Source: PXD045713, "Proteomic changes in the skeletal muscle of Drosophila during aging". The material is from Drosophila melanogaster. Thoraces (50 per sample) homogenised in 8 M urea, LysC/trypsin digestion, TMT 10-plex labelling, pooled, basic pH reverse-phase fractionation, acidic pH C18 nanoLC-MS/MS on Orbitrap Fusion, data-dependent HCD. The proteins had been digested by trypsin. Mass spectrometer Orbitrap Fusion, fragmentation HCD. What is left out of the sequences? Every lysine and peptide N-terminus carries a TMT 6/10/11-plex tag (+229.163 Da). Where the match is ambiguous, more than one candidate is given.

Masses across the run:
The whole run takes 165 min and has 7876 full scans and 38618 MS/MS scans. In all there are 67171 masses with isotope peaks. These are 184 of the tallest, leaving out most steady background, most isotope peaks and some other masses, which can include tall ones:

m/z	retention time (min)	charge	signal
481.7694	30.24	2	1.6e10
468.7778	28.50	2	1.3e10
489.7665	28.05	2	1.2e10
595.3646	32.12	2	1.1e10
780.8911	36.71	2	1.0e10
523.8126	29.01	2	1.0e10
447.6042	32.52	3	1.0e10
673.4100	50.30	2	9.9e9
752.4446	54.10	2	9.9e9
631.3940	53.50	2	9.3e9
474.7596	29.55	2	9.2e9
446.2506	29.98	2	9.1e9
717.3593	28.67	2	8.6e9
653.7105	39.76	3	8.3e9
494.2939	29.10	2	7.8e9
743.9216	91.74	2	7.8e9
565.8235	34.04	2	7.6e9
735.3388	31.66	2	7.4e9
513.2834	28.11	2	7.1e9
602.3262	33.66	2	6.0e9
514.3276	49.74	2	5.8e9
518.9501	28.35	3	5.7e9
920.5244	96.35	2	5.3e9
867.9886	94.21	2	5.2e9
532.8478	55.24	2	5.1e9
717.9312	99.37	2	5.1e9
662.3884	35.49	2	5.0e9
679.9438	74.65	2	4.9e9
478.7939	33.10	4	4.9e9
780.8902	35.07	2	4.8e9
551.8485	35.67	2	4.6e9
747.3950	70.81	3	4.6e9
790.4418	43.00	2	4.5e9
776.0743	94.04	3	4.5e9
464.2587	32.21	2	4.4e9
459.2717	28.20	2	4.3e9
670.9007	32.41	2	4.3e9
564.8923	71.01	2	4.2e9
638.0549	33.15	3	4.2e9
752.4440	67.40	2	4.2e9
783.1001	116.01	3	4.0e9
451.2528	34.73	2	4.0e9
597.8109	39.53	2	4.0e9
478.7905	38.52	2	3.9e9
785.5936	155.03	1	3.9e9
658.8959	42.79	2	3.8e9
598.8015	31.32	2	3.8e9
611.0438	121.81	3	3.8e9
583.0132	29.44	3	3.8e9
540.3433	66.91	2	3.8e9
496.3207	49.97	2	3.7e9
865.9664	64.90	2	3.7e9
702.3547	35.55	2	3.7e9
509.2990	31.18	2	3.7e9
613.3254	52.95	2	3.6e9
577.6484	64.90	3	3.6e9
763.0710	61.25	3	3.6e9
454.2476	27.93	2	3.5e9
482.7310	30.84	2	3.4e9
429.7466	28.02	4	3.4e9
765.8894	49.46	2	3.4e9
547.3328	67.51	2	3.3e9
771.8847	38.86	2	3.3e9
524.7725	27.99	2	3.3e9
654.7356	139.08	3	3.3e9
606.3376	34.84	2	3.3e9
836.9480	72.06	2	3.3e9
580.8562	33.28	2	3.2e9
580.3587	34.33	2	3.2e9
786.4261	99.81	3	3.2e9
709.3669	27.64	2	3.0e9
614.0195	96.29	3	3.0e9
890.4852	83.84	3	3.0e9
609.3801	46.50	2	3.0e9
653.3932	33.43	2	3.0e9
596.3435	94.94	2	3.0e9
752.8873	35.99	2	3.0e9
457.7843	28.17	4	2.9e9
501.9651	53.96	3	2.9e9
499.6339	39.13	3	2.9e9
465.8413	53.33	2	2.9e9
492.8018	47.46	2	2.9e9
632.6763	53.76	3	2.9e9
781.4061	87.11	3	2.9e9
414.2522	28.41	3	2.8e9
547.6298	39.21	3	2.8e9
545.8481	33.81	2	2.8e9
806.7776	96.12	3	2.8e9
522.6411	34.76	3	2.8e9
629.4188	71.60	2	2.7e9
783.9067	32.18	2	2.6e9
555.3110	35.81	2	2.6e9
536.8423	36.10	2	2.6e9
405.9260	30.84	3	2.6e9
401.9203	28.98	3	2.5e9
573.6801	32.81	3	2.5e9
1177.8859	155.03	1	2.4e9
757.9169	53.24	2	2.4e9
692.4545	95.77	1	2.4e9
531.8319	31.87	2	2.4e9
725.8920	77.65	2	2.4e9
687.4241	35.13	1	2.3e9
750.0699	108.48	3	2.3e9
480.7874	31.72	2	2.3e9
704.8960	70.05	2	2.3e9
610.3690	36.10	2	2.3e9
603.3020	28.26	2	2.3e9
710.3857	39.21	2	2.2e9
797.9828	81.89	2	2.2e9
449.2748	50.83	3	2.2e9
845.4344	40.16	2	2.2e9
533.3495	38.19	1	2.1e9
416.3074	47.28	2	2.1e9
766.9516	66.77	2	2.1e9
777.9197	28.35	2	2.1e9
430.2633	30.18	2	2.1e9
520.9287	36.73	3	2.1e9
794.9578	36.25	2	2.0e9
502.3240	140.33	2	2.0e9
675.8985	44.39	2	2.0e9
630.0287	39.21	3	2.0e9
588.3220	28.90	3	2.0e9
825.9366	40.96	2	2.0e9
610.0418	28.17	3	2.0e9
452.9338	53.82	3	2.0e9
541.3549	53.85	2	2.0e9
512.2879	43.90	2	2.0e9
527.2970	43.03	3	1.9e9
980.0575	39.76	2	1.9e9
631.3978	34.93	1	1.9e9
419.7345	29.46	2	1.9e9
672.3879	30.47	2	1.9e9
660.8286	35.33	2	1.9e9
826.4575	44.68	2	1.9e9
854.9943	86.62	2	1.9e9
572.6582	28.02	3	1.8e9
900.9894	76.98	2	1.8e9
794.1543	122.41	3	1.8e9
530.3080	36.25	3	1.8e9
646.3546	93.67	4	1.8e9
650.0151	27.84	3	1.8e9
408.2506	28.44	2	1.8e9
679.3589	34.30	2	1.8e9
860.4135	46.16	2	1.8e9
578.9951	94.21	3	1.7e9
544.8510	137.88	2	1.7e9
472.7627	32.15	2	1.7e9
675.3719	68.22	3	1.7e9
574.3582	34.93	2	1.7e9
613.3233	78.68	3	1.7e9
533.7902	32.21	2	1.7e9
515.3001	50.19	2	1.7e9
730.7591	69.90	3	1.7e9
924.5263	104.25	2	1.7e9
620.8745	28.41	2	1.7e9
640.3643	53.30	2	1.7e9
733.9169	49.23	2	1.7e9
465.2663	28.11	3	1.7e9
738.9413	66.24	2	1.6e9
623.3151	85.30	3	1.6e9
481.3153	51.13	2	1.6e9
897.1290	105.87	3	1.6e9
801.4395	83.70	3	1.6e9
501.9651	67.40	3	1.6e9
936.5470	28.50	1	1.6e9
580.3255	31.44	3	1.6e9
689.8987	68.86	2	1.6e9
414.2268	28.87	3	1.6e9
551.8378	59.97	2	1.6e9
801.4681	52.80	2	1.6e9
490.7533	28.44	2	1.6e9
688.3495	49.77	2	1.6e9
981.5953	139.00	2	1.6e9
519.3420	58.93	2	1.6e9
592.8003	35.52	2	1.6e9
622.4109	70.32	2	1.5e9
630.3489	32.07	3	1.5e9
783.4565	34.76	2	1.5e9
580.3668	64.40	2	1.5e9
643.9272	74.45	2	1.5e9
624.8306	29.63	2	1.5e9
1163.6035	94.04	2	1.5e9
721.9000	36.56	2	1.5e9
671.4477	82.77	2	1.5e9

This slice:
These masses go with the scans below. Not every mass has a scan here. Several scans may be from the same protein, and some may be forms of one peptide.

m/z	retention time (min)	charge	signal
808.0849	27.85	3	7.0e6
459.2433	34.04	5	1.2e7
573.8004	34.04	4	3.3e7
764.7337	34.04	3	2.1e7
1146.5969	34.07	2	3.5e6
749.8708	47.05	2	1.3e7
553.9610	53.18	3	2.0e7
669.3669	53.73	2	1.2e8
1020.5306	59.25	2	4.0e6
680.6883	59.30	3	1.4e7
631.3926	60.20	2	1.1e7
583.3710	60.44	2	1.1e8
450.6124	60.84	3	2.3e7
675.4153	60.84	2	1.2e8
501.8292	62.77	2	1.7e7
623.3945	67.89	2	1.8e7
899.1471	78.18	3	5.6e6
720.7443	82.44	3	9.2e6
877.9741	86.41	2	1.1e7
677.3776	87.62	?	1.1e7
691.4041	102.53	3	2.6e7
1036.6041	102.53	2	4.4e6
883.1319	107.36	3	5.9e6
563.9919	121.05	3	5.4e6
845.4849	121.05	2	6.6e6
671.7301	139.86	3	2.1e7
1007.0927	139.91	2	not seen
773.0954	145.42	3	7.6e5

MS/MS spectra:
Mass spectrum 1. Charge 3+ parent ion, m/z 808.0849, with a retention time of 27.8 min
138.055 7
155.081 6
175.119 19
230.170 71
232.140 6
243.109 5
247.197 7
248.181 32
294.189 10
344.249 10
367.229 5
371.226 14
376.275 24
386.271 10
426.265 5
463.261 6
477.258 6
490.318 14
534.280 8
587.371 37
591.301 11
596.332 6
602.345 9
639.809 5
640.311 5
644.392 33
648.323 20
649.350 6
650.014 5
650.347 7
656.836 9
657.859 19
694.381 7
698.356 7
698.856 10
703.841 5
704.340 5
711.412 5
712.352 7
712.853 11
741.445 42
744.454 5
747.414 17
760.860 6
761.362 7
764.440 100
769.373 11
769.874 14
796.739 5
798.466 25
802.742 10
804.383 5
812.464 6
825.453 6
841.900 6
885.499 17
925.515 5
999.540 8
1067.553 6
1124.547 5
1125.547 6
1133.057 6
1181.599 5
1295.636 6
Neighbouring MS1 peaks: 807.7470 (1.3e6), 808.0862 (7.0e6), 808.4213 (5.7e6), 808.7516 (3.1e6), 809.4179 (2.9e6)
Sequence: RGPGNNQNNNQNSGPGPNK
Estimated confidence: 99%
Lower-ranked matches: none
Protein: LD07162p (vig, Q9V426)
Peak identities: int. GP 155.081; cleaved tag 230.170; int. NQ 243.109; y3^2+ 294.189; y5^2+ 371.226; y1 376.275; b1 386.271; b2-17 426.265; b7^2+ 477.258; y2 490.318; b8^2+ 534.280; y3 587.371; b9^2+ 591.301; b10-17^2+ 639.809; b10-17^2+ isotope 640.311; y4 644.392; b10^2+ 648.323; b5-17 694.381; b11-17^2+ 703.841; b11-17^2+ isotope 704.340; b5 711.412; b11^2+ 712.352; b11^2+ isotope 712.853; y5 741.445; b12-17^2+ 760.860; b12-17^2+ isotope 761.362; b12^2+ 769.373; b12^2+ isotope 769.874; y6 798.466; b13-17^2+ 804.383; b6 825.453; y7 885.499; y8 999.540; b8 1067.553; b9 1181.599; b10 1295.636

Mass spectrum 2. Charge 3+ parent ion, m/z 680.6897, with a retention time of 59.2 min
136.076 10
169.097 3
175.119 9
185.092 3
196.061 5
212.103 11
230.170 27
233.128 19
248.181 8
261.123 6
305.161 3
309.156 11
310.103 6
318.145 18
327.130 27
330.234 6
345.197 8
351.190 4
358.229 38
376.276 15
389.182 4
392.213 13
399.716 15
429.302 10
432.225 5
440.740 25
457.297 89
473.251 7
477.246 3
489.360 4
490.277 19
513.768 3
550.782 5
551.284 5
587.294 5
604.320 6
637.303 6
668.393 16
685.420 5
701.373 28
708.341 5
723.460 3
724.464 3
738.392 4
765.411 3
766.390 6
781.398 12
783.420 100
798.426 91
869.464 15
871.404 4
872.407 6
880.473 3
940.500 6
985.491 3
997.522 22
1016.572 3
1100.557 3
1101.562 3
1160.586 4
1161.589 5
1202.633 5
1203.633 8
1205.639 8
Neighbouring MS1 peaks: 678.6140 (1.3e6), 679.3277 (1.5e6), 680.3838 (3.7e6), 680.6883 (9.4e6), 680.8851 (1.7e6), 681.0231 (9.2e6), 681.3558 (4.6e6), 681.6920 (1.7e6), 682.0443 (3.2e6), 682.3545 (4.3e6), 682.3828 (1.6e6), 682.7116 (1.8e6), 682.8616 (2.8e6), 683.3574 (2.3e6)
Sequence: QVPNDPYGAAPPNPAFR
Estimated confidence: 99%
Lower-ranked matches: none
Protein: RIC3 acetylcholine receptor chaperone, isoform C (RIC-3, Q9W2N4)
Peak identities: imm(Y) 136.076; int. AP 169.097; y1 175.119; int. PN 212.103; cleaved tag 230.170; int. PY-28 233.128; int. PY 261.123; y2-17 305.161; int. PPN 309.156; int. PYG 318.145; int. PND 327.130; a1 330.234; y6^2+ 351.190; b1 358.229; int. PYGA 389.182; y7^2+ 399.716; a2 429.302; b2 457.297; y4-17 473.251; int. PPNPA 477.246; y4 490.277; y5-17 587.294; y5 604.320; b4 668.393; y6 701.373; b5-18 765.411; b5-17 766.390; y7-17 781.398; b5 783.420; y7 798.426; y8 869.464; b6 880.473; y9 940.500; y10 997.522; b8 1100.557; b8 isotope 1101.562; y11 1160.586; y11 isotope 1161.589
Likely co-fragmented peptide: DYEAYLK, charge 2, m/z 680.38; its peaks: y1 376.276; y2 489.360; b3 637.303; b4 708.341; y4 723.460; b5 871.404

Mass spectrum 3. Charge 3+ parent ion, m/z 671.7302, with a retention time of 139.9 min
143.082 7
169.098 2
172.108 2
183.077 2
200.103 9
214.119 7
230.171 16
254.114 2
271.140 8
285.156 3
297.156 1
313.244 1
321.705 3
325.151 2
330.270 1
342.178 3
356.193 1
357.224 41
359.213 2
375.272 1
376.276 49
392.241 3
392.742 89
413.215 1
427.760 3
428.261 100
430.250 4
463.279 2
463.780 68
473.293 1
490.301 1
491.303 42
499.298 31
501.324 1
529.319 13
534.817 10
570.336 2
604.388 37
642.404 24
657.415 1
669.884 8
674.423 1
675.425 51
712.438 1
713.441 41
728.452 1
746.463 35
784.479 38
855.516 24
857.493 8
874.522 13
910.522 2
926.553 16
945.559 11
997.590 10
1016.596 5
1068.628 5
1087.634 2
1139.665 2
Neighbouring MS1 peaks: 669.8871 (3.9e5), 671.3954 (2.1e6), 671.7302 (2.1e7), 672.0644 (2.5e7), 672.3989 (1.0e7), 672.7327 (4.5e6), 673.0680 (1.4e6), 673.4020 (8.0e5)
Sequence: EAVLAAAAAAAQAALDK
Estimated confidence: 99%
Lower-ranked matches: none
Protein: Putative ATP-dependent RNA helicase DHX57 (Dmel\CG1582, Q9VZ55)
Peak identities: int. AA 143.082; int. AQ-28 172.108; int. AQ 200.103; int. AAA 214.119; cleaved tag 230.171; int. AAQ 271.140; int. AAAA 285.156; int. AAAQ 342.178; b1 359.213; y1 376.276; b2 430.250; y2-18 473.293; y2 491.303; a3 501.324; b3 529.319; y3 604.388; b4 642.404; y4-18 657.415; y4 675.425; b5 713.441; y5-18 728.452; y5 746.463; b6 784.479; b7 855.516; y6-17 857.493; y6 874.522; b8 926.553; y7 945.559; b9 997.590; y8 1016.596; b10 1068.628; y9 1087.634; b11 1139.665

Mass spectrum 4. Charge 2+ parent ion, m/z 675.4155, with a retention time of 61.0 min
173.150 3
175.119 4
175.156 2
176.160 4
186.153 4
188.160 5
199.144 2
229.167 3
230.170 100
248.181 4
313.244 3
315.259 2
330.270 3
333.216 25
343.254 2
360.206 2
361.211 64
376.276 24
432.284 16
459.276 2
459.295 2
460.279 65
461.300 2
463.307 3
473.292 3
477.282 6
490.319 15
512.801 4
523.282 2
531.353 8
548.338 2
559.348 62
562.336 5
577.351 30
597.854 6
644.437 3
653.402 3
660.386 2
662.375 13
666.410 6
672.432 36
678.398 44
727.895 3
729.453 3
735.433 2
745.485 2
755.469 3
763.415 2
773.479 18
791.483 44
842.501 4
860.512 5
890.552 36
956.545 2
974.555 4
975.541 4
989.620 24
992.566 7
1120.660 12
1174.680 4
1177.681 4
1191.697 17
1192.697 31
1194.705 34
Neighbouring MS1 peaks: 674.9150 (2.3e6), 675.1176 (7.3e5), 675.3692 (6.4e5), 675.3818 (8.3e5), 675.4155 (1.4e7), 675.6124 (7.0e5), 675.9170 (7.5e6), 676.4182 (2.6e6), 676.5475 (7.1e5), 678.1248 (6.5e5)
Sequence: MVVLTSNK
Estimated confidence: 99%
Lower-ranked matches: none
Protein: LD07162p (vig, Q9V426)
Peak identities: int. VV 199.144; cleaved tag 230.170; a1 333.216; b1 361.211; y1 376.276; a2 432.284; b2 460.279; y2-17 473.292; y2 490.319; a3 531.353; b3 559.348; y3 577.351; a4 644.437; y4-18 660.386; prec-18^2+ 666.410; b4 672.432; y4 678.398; a5 745.485; b5-18 755.469; b5 773.479; y5 791.483; b6-18 842.501; b6 860.512; y6 890.552; b7-18 956.545; b7 974.555; y7 989.620

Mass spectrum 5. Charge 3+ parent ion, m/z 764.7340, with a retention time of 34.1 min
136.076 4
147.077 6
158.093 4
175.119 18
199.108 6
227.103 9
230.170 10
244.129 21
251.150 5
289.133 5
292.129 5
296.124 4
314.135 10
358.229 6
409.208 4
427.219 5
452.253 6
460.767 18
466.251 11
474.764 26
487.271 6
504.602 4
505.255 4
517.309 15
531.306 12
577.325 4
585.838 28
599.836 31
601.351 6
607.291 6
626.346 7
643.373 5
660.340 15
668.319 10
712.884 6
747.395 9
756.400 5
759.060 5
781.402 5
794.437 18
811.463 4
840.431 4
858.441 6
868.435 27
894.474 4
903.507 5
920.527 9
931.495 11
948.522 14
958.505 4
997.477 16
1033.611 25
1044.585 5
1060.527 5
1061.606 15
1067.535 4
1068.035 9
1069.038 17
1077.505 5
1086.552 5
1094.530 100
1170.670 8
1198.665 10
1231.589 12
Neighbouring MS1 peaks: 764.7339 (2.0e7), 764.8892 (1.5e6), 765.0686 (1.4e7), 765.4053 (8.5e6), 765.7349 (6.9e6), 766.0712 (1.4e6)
Sequence: QERPAHLHPESIYQAMR
Estimated confidence: 99%
Lower-ranked matches: none
Protein: RIC3 acetylcholine receptor chaperone, isoform C (RIC-3, Q9W2N4)
Peak identities: imm(Y) 136.076; y1-17 158.093; y1 175.119; int. PE-28 199.108; int. PE 227.103; cleaved tag 230.170; int. HL 251.150; y2-17 289.133; int. YQ 292.129; int. PES-18 296.124; int. PES 314.135; b1 358.229; int. PESI 427.219; b6-17^2+ 466.251; b6^2+ 474.764; b2 487.271; y4 505.255; b7^2+ 531.306; b8^2+ 599.836; y10-18^2+ 607.291; b3-17 626.346; b3 643.373; y5 668.319; b10^2+ 712.884; b11-18^2+ 747.395; b11^2+ 756.400; prec-17^3+ 759.060; y6 781.402; b5-17 794.437; b5 811.463; y7 868.435; b13^2+ 894.474; a6 920.527; b6-17 931.495; b6 948.522; b14^2+ 958.505; y8 997.477; a7 1033.611; b7-17 1044.585; b7 1061.606; y9-17 1077.505; y9 1094.530; a8 1170.670; b8 1198.665; y10 1231.589

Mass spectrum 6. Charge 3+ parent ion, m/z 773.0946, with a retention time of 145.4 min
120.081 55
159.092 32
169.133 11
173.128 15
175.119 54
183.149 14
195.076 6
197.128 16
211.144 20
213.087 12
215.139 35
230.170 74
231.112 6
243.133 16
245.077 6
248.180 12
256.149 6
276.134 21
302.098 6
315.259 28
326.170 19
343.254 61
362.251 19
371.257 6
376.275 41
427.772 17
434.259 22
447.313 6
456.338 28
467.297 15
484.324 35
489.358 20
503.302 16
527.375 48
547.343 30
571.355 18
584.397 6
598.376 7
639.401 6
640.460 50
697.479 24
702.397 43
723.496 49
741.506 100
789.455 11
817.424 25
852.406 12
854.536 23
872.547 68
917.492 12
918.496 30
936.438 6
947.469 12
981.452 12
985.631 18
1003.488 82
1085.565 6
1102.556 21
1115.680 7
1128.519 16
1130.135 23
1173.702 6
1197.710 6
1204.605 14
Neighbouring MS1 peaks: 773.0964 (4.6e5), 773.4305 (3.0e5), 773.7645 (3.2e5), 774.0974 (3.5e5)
Sequence: IIAITMLETVGEDMSPLVR
Estimated confidence: 99%
Lower-ranked matches: none
Protein: MIP06744p (raptor-RA, C3KKC3)
Peak identities: y1 175.119; int. PL-28 183.149; int. IT-18 197.128; int. PL 211.144; int. IT 215.139; cleaved tag 230.170; int. LE 243.133; int. ED 245.077; int. GED 302.098; a1 315.259; b1 343.254; b2 456.338; y4-17 467.297; y4 484.324; b3 527.375; y5 571.355; b4 640.460; y6 702.397; b5-18 723.496; b5 741.506; y7 817.424; b6-18 854.536; b6 872.547; b7 985.631; y9 1003.488; y10 1102.556; b9-18 1197.710

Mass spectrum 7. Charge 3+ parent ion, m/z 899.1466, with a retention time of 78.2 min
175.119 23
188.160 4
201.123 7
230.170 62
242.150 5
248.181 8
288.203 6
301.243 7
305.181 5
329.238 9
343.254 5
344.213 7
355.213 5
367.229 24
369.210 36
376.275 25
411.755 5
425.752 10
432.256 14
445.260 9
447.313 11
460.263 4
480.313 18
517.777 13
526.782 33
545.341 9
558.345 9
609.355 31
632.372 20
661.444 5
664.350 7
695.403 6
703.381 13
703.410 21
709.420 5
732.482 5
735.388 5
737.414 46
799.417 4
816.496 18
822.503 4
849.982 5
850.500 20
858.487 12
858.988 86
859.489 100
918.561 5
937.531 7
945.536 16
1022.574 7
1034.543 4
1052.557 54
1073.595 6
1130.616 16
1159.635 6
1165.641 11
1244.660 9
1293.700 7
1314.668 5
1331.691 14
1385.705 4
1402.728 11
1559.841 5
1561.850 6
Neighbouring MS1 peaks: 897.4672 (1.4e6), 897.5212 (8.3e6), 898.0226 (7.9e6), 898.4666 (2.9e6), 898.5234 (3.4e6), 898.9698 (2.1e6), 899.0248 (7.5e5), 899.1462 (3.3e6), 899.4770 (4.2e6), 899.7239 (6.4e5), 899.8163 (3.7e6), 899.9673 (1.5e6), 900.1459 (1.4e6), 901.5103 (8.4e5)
Sequence: HIEQISDIQASNGQELASLGSLR
Estimated confidence: 99%
Lower-ranked matches: none
Protein: MIP06744p (raptor-RA, C3KKC3)
Peak identities: y1 175.119; int. IS 201.123; cleaved tag 230.170; int. QI 242.150; y2 288.203; b3^2+ 305.181; b1 367.229; b4^2+ 369.210; b5^2+ 425.752; y4 432.256; b6-18^2+ 460.263; b2 480.313; b7-18^2+ 517.777; b7^2+ 526.782; y5 545.341; b3 609.355; y6 632.372; y7 703.410; a4 709.420; b4 737.414; y8 816.496; a5 822.503; b5 850.500; b6 937.531; y9 945.536; b7-18 1034.543; b7 1052.557; y10 1073.595; y11 1130.616; b8 1165.641; y12 1244.660; b9 1293.700; y13-17 1314.668; y13 1331.691; y14-17 1385.705; y14 1402.728

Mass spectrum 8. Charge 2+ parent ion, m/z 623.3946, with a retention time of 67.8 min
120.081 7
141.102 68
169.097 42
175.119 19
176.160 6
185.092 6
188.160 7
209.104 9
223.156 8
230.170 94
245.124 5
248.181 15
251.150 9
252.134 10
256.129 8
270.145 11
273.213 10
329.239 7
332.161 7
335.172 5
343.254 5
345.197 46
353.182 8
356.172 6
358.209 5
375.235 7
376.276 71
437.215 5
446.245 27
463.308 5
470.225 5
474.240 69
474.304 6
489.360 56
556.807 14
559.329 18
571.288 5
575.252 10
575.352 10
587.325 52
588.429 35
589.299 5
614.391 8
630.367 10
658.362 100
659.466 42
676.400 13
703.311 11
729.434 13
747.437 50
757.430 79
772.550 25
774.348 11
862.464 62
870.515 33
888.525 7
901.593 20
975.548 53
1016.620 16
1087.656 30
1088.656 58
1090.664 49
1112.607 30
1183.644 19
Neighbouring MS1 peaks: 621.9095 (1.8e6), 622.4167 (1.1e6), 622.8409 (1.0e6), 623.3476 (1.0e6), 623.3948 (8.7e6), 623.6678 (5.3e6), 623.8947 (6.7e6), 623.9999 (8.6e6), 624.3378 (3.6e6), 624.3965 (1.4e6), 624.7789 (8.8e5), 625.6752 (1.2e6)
Sequence: DELAVLK
Estimated confidence: 99%
Lower-ranked matches: none
Protein: RE72291p (GM130, Q8IGK8)
Peak identities: cleaved tag 230.170; b1 345.197; y1 376.276; a2 446.245; b2 474.240; y2 489.360; a3 559.329; b3 587.325; y3 588.429; prec-18^2+ 614.391; a4 630.367; b4 658.362; y4 659.466; a5 729.434; b5 757.430; y5 772.550; b6 870.515; y6 901.593

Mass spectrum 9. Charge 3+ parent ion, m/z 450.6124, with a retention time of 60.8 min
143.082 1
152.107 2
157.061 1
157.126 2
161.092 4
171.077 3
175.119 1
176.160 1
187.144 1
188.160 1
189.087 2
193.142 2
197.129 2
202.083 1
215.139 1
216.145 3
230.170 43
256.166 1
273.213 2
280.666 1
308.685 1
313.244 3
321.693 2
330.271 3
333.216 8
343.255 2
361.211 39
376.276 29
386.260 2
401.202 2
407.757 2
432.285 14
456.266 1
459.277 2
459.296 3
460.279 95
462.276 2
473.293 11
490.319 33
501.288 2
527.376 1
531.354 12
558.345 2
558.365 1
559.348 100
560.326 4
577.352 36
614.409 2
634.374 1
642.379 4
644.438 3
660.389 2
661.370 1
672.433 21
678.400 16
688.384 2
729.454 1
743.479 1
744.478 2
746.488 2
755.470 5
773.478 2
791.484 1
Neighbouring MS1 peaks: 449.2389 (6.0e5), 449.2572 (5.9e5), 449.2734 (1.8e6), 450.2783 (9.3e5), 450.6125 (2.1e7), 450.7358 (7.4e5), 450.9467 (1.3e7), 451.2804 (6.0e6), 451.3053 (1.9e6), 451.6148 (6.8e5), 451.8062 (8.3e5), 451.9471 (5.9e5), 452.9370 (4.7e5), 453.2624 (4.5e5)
The same neutral mass as scan 4, in a different charge state and at about the same time. The peaks in common include that scan's b3, b4, b5, y1, y2, y3, y4 and y5.
Sequence: MVVLTSNK
Estimated confidence: 99%
Lower-ranked matches: none
Protein: LD07162p (vig, Q9V426)
Peak identities: int. TS-28 161.092; int. TS-18 171.077; int. LT-28 187.144; int. TS 189.087; int. LT-18 197.129; int. SN 202.083; int. LT 215.139; cleaved tag 230.170; y3-17^2+ 280.666; a1 333.216; b1 361.211; y1 376.276; a2 432.285; b2 460.279; y2-17 473.293; y2 490.319; a3 531.354; b3 559.348; y3-17 560.326; y3 577.352; a4 644.438; y4-18 660.389; y4-17 661.370; b4 672.433; y4 678.400; b5-18 755.470; b5 773.478; y5 791.484

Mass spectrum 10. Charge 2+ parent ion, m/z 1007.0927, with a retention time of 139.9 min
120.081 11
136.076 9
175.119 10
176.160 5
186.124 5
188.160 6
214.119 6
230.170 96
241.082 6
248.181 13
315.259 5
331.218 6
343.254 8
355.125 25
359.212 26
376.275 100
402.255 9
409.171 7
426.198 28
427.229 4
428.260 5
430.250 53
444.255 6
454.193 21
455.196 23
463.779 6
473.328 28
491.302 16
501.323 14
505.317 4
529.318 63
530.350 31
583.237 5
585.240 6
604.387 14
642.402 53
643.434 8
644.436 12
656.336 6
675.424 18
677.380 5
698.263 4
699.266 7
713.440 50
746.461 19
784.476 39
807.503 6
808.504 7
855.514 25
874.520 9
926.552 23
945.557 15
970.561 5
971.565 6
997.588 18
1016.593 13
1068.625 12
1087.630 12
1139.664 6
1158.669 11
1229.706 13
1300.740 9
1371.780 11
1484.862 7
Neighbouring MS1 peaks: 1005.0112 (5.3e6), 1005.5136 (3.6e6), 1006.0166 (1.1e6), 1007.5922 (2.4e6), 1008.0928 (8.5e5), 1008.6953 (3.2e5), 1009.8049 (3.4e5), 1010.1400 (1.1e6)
Same neutral mass as scan 3, at another charge and at about the same time. Shared peaks include scan 3's y2, y3, y4, y5, y6, y7, y8 and y9.
Sequence: EAVLAAAAAAAQAALDK
Estimated confidence: 99%
Lower-ranked matches: none
Protein: Putative ATP-dependent RNA helicase DHX57 (Dmel\CG1582, Q9VZ55)
Peak identities: int. AAA 214.119; cleaved tag 230.170; a1 331.218; b1 359.212; y1 376.275; a2 402.255; b2 430.250; y2 491.302; a3 501.323; b3 529.318; y3 604.387; b4 642.402; y4 675.424; b5 713.440; y5 746.461; b6 784.476; b7 855.514; y6 874.520; b8 926.552; y7 945.557; b9 997.588; y8 1016.593; b10 1068.625; y9 1087.630; b11 1139.664; y10 1158.669; y11 1229.706; y12 1300.740; y13 1371.780; y14 1484.862

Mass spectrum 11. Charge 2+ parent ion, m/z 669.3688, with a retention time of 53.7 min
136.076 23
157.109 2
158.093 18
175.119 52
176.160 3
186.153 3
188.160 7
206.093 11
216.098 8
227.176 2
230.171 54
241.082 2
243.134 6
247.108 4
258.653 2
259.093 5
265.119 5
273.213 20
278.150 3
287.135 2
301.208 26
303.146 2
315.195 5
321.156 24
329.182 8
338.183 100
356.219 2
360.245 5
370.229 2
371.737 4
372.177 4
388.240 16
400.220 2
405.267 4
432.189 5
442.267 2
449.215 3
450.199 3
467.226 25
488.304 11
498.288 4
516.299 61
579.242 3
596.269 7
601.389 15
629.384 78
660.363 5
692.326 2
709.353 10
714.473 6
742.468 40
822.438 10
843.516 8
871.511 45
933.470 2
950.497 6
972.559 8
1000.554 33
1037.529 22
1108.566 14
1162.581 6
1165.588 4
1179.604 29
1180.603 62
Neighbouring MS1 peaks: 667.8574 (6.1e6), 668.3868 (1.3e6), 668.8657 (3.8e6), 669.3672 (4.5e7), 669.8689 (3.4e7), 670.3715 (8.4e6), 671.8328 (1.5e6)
Sequence: ASQLLEEYR
Estimated confidence: 99%
Lower-ranked matches: none
Protein: Endonuclease G inhibitor, isoform A (EndoGI, Q9V3V9)
Peak identities: imm(Y) 136.076; y1-18 157.109; y1-17 158.093; y1 175.119; int. SQ 216.098; int. LL 227.176; cleaved tag 230.171; int. EE-18 241.082; int. LE 243.134; int. EE 259.093; a1 273.213; b1 301.208; y2-17 321.156; int. SQL 329.182; y2 338.183; int. LLE 356.219; a2 360.245; b2-18 370.229; int. LEE 372.177; b2 388.240; int. SQLL 442.267; y3-18 449.215; y3-17 450.199; y3 467.226; a3 488.304; b3-18 498.288; b3 516.299; y4-17 579.242; y4 596.269; a4 601.389; b4 629.384; prec-18^2+ 660.363; y5-17 692.326; y5 709.353; a5 714.473; b5 742.468; y6 822.438; a6 843.516; b6 871.511; y7-17 933.470; y7 950.497; a7 972.559; b7 1000.554; y8 1037.529

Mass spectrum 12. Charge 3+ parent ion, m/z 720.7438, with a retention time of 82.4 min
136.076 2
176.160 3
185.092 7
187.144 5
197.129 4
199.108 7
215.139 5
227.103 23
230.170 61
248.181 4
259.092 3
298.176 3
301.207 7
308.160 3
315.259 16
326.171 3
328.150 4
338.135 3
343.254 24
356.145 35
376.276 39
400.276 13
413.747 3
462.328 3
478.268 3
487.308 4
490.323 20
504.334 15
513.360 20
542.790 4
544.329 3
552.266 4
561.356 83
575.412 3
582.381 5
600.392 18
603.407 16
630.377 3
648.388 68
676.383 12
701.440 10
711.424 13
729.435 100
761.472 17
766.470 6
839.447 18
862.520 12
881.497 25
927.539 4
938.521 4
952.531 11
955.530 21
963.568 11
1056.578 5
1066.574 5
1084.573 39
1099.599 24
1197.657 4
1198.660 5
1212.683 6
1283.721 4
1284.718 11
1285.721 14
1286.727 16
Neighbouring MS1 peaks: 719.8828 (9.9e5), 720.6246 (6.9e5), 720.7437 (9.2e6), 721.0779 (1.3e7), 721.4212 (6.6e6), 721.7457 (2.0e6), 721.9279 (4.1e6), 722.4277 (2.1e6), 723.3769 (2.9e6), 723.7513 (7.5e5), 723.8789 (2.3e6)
Sequence: AVLSEPEEITTLSGQK
Estimated confidence: 99%
Lower-ranked matches: none
Protein: Cleavage and polyadenylation specificity factor 73 (Cpsf73, Q9VE51)
Peak identities: int. IT-28 187.144; int. IT-18 197.129; int. EP-28 199.108; int. IT 215.139; int. EP 227.103; cleaved tag 230.170; int. EE 259.092; b1 301.207; int. EPE-18 338.135; int. EPE 356.145; y1 376.276; b2 400.276; y2-17 487.308; y2 504.334; b3 513.360; y3-17 544.329; y3 561.356; b4-18 582.381; b4 600.392; y4-18 630.377; y4 648.388; a5 701.440; b5-18 711.424; b5 729.435; y5 761.472; y6 862.520; a7 927.539; b7 955.530; y7 963.568; a8 1056.578; b8 1084.573; b9 1197.657; b9 isotope 1198.660

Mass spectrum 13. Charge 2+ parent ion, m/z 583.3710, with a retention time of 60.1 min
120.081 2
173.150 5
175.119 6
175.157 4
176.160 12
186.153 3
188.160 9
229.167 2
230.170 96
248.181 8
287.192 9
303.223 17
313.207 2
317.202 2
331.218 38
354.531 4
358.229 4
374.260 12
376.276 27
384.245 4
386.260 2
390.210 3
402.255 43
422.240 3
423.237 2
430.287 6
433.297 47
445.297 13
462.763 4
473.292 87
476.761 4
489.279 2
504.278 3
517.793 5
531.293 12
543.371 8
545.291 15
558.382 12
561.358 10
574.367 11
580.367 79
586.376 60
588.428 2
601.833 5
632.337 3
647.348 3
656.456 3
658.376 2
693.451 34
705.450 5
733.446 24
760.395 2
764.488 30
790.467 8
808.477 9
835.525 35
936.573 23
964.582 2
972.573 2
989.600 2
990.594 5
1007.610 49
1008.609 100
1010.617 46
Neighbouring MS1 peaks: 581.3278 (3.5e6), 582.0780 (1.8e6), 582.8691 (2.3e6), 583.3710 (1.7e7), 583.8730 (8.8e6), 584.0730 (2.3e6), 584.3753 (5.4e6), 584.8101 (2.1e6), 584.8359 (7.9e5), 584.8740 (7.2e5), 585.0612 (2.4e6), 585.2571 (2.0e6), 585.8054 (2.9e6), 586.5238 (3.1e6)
Sequence: TAAIFGK
Estimated confidence: 99%
Lower-ranked matches: none
Protein: LD34157p (Dmel\CG10184, Q9VCK6)
Peak identities: imm(F) 120.081; cleaved tag 230.170; a1 303.223; b1 331.218; a2 374.260; y1 376.276; b2-18 384.245; b2 402.255; y2 433.297; a3 445.297; b3 473.292; a4 558.382; prec-18^2+ 574.367; y3 580.367; b4 586.376; y4 693.451; a5 705.450; b5 733.446; y5 764.488; b6 790.467; y6 835.525

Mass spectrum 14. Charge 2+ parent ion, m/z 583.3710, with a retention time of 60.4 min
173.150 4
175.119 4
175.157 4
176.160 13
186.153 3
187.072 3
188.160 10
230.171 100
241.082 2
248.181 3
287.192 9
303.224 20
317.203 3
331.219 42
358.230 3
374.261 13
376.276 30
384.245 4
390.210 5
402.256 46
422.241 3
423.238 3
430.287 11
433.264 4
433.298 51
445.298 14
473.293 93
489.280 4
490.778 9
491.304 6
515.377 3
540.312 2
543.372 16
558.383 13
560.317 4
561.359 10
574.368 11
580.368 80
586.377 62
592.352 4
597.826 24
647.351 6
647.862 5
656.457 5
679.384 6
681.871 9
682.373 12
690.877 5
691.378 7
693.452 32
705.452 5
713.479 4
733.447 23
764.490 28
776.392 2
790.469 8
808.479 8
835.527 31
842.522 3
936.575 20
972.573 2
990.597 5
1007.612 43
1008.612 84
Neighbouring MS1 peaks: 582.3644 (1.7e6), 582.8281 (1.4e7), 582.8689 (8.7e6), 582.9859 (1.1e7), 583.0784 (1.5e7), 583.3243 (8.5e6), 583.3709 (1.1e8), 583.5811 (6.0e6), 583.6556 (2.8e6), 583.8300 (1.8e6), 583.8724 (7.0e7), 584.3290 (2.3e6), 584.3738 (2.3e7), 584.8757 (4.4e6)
The same precursor as scan 13 and at about the same time. The peaks in common include that scan's b5, b6, y1, y2, y3, y4, y5 and y6.
Sequence: TAAIFGK
Estimated confidence: 99%
Lower-ranked matches: none
Protein: LD34157p (Dmel\CG10184, Q9VCK6)
Peak identities: cleaved tag 230.171; a1 303.224; b1 331.219; a2 374.261; y1 376.276; b2-18 384.245; b2 402.256; y2 433.298; a3 445.298; b3 473.293; a4 558.383; prec-18^2+ 574.368; y3 580.368; b4 586.377; y4 693.452; a5 705.452; b5 733.447; y5 764.490; b6 790.469; y6 835.527

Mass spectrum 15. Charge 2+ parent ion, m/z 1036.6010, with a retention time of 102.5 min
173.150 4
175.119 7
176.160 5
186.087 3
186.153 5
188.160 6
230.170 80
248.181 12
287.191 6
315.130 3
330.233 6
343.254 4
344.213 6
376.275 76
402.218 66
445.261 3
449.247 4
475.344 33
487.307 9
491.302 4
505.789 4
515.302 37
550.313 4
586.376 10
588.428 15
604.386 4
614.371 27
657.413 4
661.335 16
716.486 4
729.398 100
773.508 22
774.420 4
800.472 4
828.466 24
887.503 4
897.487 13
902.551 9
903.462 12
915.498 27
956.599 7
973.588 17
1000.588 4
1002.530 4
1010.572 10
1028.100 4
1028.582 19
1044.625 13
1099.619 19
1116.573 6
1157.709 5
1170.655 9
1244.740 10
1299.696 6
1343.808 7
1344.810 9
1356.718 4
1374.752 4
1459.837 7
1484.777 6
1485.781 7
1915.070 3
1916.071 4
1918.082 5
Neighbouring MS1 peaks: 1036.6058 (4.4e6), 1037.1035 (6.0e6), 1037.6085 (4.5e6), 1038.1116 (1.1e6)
Sequence: GDLVDVSLAAEGQIVK
Estimated confidence: 99%
Lower-ranked matches: none
Protein: Modifier of mdg4 (mod(mdg4), Q86B87)
Peak identities: int. GQ 186.087; cleaved tag 230.170; b1 287.191; int. EGQ 315.130; y1 376.275; b2 402.218; y2 475.344; a3 487.307; b3 515.302; a4 586.376; y3 588.428; b4 614.371; y4 716.486; b5 729.398; y5 773.508; a6 800.472; b6 828.466; a7 887.503; b7-18 897.487; y6 902.551; b7 915.498; y7 973.588; a8 1000.588; b8-18 1010.572; b8 1028.582; y8 1044.625; b9 1099.619; y9 1157.709; b10 1170.655; y10 1244.740; b11 1299.696; y11 1343.808; y11 isotope 1344.810; b12 1356.718; b13 1484.777; b13 isotope 1485.781

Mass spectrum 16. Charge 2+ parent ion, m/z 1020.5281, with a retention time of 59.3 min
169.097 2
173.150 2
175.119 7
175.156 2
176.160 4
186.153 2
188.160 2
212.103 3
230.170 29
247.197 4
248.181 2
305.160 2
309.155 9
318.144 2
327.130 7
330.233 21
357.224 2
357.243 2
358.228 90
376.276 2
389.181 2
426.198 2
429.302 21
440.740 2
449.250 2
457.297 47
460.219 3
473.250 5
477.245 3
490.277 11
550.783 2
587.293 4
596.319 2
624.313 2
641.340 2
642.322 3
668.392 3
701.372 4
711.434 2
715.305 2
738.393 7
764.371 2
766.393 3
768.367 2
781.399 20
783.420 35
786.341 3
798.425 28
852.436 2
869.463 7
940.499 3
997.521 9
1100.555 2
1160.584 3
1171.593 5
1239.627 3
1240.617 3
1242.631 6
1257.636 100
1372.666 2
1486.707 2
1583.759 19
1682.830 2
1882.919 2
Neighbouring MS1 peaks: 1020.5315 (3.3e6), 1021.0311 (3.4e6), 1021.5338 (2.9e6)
The same neutral mass as scan 2, at another charge and at about the same time. Recurring here: scan 2's y1, y4, y6, y7, y8, y9, y10 and y11.
Sequence: QVPNDPYGAAPPNPAFR
Estimated confidence: 99%
Lower-ranked matches: none
Protein: RIC3 acetylcholine receptor chaperone, isoform C (RIC-3, Q9W2N4)
Peak identities: int. AP 169.097; y1 175.119; int. PN 212.103; cleaved tag 230.170; y2-17 305.160; int. PPN 309.155; int. PYG 318.144; int. PND 327.130; a1 330.233; b1 358.228; int. PYGA 389.181; int. VPND 426.198; a2 429.302; b2 457.297; int. PYGAA 460.219; y4-17 473.250; int. PPNPA 477.245; y4 490.277; y5-17 587.293; int. PPNPAF 624.313; b4 668.392; y6 701.372; b5-17 766.393; y7-17 781.399; b5 783.420; y7 798.425; y8-17 852.436; y8 869.463; y9 940.499; y10 997.521; b8 1100.555; y11 1160.584; b9 1171.593; y12-17 1240.617; b10 1242.631; y12 1257.636; y13 1372.666; y14 1486.707; y15 1583.759; y16 1682.830

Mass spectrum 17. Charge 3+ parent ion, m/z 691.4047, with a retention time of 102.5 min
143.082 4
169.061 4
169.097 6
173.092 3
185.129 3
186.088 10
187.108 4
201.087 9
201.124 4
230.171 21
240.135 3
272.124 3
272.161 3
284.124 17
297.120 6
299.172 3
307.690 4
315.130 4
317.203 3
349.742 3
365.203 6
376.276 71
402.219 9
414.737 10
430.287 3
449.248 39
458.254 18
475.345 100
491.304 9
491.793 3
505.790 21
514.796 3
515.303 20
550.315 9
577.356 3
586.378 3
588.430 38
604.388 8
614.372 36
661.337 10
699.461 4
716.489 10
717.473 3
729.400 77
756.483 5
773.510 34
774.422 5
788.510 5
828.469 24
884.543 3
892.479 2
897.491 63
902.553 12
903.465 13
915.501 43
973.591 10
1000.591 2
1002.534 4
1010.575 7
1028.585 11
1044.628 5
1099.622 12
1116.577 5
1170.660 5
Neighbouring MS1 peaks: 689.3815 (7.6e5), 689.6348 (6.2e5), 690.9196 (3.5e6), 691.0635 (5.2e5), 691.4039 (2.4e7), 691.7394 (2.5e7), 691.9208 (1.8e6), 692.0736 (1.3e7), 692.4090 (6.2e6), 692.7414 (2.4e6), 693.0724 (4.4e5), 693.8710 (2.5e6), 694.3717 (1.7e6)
Same neutral mass as scan 15, in a different charge state and at about the same time. The peaks in common include that scan's y1, y2, y3, y4, y5, y6, y7 and y8.
Sequence: GDLVDVSLAAEGQIVK
Estimated confidence: 99%
Lower-ranked matches: none
Protein: Modifier of mdg4 (mod(mdg4), Q86B87)
Peak identities: int. AA 143.082; int. VS-18 169.097; int. AE-28 173.092; int. LA 185.129; int. GQ 186.088; int. VS 187.108; int. AE 201.087; int. SL 201.124; cleaved tag 230.171; int. AAE 272.124; int. SLA 272.161; int. EGQ-18 297.120; int. GQI 299.172; int. EGQ 315.130; y1 376.276; b2 402.219; y2 475.345; b3 515.303; a4 586.378; y3 588.430; b4 614.372; y4-17 699.461; y4 716.489; b5 729.400; y5-17 756.483; y5 773.510; b6 828.469; y6-18 884.543; b7-18 897.491; y6 902.553; b7 915.501; y7 973.591; a8 1000.591; b8-18 1010.575; b8 1028.585; y8 1044.628; b9 1099.622; b10 1170.660

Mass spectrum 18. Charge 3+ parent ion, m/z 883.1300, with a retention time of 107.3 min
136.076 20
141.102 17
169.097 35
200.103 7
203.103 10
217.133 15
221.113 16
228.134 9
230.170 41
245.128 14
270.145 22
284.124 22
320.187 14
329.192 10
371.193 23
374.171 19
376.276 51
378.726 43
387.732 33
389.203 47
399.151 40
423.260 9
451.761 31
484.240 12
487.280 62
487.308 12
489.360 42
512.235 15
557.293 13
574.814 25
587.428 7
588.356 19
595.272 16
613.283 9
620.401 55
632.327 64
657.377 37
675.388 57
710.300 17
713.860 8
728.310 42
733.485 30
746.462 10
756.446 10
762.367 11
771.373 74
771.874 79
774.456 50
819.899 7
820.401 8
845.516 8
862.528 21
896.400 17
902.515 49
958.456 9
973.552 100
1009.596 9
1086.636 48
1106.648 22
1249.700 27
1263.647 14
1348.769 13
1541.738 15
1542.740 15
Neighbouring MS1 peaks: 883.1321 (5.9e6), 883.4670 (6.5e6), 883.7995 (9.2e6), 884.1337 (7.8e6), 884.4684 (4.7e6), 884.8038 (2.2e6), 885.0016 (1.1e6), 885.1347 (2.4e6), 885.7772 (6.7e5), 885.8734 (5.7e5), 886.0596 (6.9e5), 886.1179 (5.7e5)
Sequence: KEETSDDYDPFEIMLK
Estimated confidence: 99%
Lower-ranked matches: none
Protein: Menin (Mnn1, Q9VM47)
Peak identities: imm(Y) 136.076; cleaved tag 230.170; int. PFE 374.171; y1 376.276; b3^2+ 423.260; y2 489.360; b6^2+ 574.814; b1 587.428; y3 620.401; b7^2+ 632.327; b8^2+ 713.860; y4 733.485; b9-18^2+ 762.367; b9^2+ 771.373; b9^2+ isotope 771.874; b10^2+ 819.899; b10^2+ isotope 820.401; b3 845.516; y5 862.528; y6 1009.596; y7 1106.648; b7 1263.647; b9 1541.738; b9 isotope 1542.740

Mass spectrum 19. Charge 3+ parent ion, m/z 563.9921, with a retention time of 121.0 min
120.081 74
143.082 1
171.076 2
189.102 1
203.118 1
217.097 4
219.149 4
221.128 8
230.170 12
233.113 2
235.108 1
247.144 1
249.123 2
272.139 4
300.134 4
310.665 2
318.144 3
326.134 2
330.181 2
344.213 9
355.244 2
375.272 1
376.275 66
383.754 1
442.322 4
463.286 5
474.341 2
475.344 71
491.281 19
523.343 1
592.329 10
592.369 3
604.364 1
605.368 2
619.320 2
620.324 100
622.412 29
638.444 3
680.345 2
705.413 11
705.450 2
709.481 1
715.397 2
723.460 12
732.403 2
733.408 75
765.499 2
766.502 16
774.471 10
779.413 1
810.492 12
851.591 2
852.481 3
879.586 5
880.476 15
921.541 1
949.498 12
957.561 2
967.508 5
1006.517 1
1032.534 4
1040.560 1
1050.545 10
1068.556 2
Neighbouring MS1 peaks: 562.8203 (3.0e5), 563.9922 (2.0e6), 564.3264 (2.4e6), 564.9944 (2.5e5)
Sequence: NFEIFSTFVK
Estimated confidence: 99%
Lower-ranked matches: none
Protein: MMS19 nucleotide excision repair protein (Mms19, Q95U54)
Peak identities: imm(F) 120.081; int. FS-18 217.097; int. FV-28 219.149; int. TF-28 221.128; cleaved tag 230.170; int. FS 235.108; int. FV 247.144; int. TF 249.123; b1 344.213; y1 376.275; a2 463.286; y2 475.344; b2 491.281; a3 592.329; b3 620.324; y3 622.412; a4 705.413; y4-18 705.450; b4-18 715.397; y4 723.460; b4 733.408; y5 810.492; a5 852.481; b5 880.476; b6-18 949.498; y6 957.561; b6 967.508; a7 1040.560; b7-18 1050.545; b7 1068.556

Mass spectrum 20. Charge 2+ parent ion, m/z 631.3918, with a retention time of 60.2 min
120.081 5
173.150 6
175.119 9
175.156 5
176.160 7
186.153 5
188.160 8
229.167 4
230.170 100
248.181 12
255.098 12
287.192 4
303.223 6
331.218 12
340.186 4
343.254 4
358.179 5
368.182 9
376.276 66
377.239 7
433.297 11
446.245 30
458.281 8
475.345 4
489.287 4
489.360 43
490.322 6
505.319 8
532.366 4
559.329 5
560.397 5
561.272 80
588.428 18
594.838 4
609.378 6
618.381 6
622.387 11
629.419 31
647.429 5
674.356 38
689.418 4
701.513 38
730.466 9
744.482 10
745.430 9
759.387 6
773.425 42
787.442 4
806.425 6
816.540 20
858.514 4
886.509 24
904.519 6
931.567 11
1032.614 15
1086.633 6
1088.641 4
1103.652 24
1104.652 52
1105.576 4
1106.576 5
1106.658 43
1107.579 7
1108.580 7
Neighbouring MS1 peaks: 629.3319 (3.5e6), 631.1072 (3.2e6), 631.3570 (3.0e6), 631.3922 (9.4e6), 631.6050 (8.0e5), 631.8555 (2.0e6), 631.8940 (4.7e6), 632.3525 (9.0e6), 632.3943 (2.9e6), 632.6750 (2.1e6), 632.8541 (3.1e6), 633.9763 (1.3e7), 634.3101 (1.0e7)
Sequence: SEDVLLK
Estimated confidence: 25%
Lower-ranked matches: none
Peak identities: cleaved tag 230.170; y1 376.276; b2 446.245; y2 489.360; b3 561.272; prec-18^2+ 622.387; y4 701.513; a5 745.430; b5 773.425; y5 816.540; a6 858.514; b6 886.509

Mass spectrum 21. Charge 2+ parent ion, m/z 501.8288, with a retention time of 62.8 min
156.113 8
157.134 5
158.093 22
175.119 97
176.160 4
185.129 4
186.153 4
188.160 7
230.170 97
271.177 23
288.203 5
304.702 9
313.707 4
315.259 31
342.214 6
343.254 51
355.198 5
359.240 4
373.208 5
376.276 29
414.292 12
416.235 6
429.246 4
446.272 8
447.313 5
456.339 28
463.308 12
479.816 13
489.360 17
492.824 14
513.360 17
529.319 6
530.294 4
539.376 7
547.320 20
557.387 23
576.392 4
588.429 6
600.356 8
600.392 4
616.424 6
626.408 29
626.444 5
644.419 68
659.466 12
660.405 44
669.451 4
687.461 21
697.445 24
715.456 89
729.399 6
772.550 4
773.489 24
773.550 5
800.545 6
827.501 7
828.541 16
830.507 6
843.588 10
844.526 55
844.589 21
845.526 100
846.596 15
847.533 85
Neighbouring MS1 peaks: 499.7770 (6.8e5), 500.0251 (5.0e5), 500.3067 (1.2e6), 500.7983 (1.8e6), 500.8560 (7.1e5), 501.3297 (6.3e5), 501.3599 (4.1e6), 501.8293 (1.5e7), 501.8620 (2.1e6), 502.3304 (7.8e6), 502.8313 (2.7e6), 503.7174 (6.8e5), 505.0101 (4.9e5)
Sequence: LLTSALR
Estimated confidence: 99%
Lower-ranked matches: none
Protein: Membrane-associated protein Hem (Hem, P55162)
Peak identities: int. AL-28 157.134; y1-17 158.093; y1 175.119; int. AL 185.129; cleaved tag 230.170; y2-17 271.177; y2 288.203; a1 315.259; y3-17 342.214; b1 343.254; y3 359.240; int. LTSA 373.208; y4-17 429.246; y4 446.272; b2 456.339; prec-18^2+ 492.824; y5-17 530.294; b3-18 539.376; y5 547.320; b3 557.387; a4 616.424; b4-18 626.408; b4 644.419; y6 660.405; a5 687.461; b5-18 697.445; b5 715.456; a6 800.545; b6 828.541

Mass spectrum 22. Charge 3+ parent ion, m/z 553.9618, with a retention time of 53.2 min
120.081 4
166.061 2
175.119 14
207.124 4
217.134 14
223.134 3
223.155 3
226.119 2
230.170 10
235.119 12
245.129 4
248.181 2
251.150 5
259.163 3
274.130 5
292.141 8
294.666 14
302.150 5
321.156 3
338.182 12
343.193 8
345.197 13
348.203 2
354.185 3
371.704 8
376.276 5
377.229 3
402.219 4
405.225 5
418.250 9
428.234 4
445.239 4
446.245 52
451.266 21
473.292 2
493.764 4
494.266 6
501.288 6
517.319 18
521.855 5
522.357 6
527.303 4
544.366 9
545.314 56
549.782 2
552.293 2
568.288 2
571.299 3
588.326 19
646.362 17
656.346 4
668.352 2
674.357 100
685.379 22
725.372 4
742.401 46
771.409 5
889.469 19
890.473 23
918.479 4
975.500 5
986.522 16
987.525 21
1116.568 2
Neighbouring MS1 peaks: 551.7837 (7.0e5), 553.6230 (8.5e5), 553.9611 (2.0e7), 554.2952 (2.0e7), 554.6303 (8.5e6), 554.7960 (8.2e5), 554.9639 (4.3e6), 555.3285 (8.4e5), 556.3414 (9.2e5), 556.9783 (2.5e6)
Sequence: DTVEPFGPHLYR
Estimated confidence: 99%
Lower-ranked matches: none
Protein: RIC3 acetylcholine receptor chaperone, isoform C (RIC-3, Q9W2N4)
Peak identities: imm(F) 120.081; y1 175.119; int. PH-28 207.124; int. PF-28 217.134; int. HL-28 223.155; cleaved tag 230.170; int. PH 235.119; int. PF 245.129; int. HL 251.150; int. GPH 292.141; y4^2+ 294.666; int. PFG 302.150; y2-17 321.156; y2 338.182; y5^2+ 343.193; b1 345.197; int. PHL 348.203; y6^2+ 371.704; int. GPHL 405.225; a2 418.250; b2-18 428.234; y7^2+ 445.239; b2 446.245; y3 451.266; y8^2+ 493.764; a3 517.319; b3-18 527.303; b3 545.314; y4-17 571.299; y4 588.326; a4 646.362; b4-18 656.346; y5-17 668.352; b4 674.357; y5 685.379; y6-17 725.372; y6 742.401; b5 771.409; y7 889.469; b6 918.479; b7 975.500; y8 986.522

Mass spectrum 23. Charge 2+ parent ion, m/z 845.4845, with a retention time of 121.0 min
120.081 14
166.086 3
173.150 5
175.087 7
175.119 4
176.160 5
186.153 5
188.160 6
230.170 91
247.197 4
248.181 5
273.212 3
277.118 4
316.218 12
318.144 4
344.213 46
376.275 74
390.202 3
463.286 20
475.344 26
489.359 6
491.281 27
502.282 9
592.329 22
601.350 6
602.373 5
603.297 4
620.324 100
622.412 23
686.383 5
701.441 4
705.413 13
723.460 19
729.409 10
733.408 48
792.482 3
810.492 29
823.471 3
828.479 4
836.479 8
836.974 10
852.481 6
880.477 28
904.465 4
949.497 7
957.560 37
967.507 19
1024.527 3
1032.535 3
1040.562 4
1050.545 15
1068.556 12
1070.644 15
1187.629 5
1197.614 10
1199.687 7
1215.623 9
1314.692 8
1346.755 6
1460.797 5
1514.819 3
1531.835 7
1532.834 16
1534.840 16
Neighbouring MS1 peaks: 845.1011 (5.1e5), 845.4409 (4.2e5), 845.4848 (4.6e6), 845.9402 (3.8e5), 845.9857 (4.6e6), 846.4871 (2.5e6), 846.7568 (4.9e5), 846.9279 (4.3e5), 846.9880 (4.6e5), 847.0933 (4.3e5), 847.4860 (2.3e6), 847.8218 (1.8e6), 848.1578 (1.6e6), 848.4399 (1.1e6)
The same neutral mass as scan 19, in a different charge state and at about the same time. The peaks in common include scan 19's b6, b7, y1, y2, y3, y4, y5 and y6.
Sequence: NFEIFSTFVK
Estimated confidence: 99%
Lower-ranked matches: none
Protein: MMS19 nucleotide excision repair protein (Mms19, Q95U54)
Peak identities: imm(F) 120.081; cleaved tag 230.170; int. FE 277.118; a1 316.218; b1 344.213; y1 376.275; int. FEI 390.202; a2 463.286; y2 475.344; b2 491.281; a3 592.329; b3-17 603.297; b3 620.324; y3 622.412; a4 705.413; y4 723.460; b4 733.408; y5-18 792.482; y5 810.492; prec-18^2+ 836.479; prec-17^2+ 836.974; a5 852.481; b5 880.477; b6-18 949.497; y6 957.560; b6 967.507; a7 1040.562; b7-18 1050.545; b7 1068.556; y7 1070.644; a8 1187.629; b8-18 1197.614; y8 1199.687; b8 1215.623; b9 1314.692; y9 1346.755

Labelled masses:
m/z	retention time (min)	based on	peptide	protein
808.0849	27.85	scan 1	RGPGNNQNNNQNSGPGPNK	vig
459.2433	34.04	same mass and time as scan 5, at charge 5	QERPAHLHPESIYQAMR	RIC-3
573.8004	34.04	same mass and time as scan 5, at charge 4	QERPAHLHPESIYQAMR	RIC-3
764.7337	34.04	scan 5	QERPAHLHPESIYQAMR	RIC-3
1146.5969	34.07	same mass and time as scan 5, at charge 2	QERPAHLHPESIYQAMR	RIC-3
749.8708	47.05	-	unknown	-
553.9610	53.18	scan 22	DTVEPFGPHLYR	RIC-3
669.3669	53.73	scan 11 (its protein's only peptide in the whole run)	ASQLLEEYR	EndoGI (rests on one peptide)
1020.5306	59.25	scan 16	QVPNDPYGAAPPNPAFR	RIC-3
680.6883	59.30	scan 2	QVPNDPYGAAPPNPAFR	RIC-3
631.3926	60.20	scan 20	SEDVLLK (only a guess)	-
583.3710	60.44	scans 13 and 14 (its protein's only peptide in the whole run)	TAAIFGK	LD34157p (Q9VCK6) (rests on one peptide)
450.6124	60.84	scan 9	MVVLTSNK	vig
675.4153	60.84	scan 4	MVVLTSNK	vig
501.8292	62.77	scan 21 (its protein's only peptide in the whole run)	LLTSALR	Hem (rests on one peptide)
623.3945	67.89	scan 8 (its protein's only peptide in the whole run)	DELAVLK	GM130 (rests on one peptide)
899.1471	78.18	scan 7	HIEQISDIQASNGQELASLGSLR	raptor-RA
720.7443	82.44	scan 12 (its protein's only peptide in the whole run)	AVLSEPEEITTLSGQK	Cpsf73 (rests on one peptide)
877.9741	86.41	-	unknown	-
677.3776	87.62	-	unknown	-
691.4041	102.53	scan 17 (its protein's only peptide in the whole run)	GDLVDVSLAAEGQIVK	mod(mdg4) (rests on one peptide)
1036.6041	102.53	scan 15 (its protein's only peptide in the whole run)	GDLVDVSLAAEGQIVK	mod(mdg4) (rests on one peptide)
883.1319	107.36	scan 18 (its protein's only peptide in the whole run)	KEETSDDYDPFEIMLK	Mnn1 (rests on one peptide)
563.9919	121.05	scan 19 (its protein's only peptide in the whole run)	NFEIFSTFVK	Mms19 (rests on one peptide)
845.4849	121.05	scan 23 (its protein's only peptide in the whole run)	NFEIFSTFVK	Mms19 (rests on one peptide)
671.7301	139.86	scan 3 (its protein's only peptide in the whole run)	EAVLAAAAAAAQAALDK	Putative ATP-dependent RNA helicase DHX57 (Q9VZ55) (rests on one peptide)
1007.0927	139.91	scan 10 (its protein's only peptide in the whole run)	EAVLAAAAAAAQAALDK	Putative ATP-dependent RNA helicase DHX57 (Q9VZ55) (rests on one peptide)
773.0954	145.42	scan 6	IIAITMLETVGEDMSPLVR	raptor-RA

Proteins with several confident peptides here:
- Scans 1, 4 and 9: 2 peptides of LD07162p (vig, Q9V426). These scans cover residues 329-336 and 450-468 of its 490 residues.
- Scans 2, 5, 16 and 22: 3 peptides of RIC3 acetylcholine receptor chaperone, isoform C (RIC-3, Q9W2N4). These scans cover residues 84-95, 109-125 and 210-226 of its 505 residues.
- Scans 6 and 7: 2 peptides of MIP06744p (raptor-RA, C3KKC3). These scans cover residues 118-140 and 821-839 of its 1621 residues.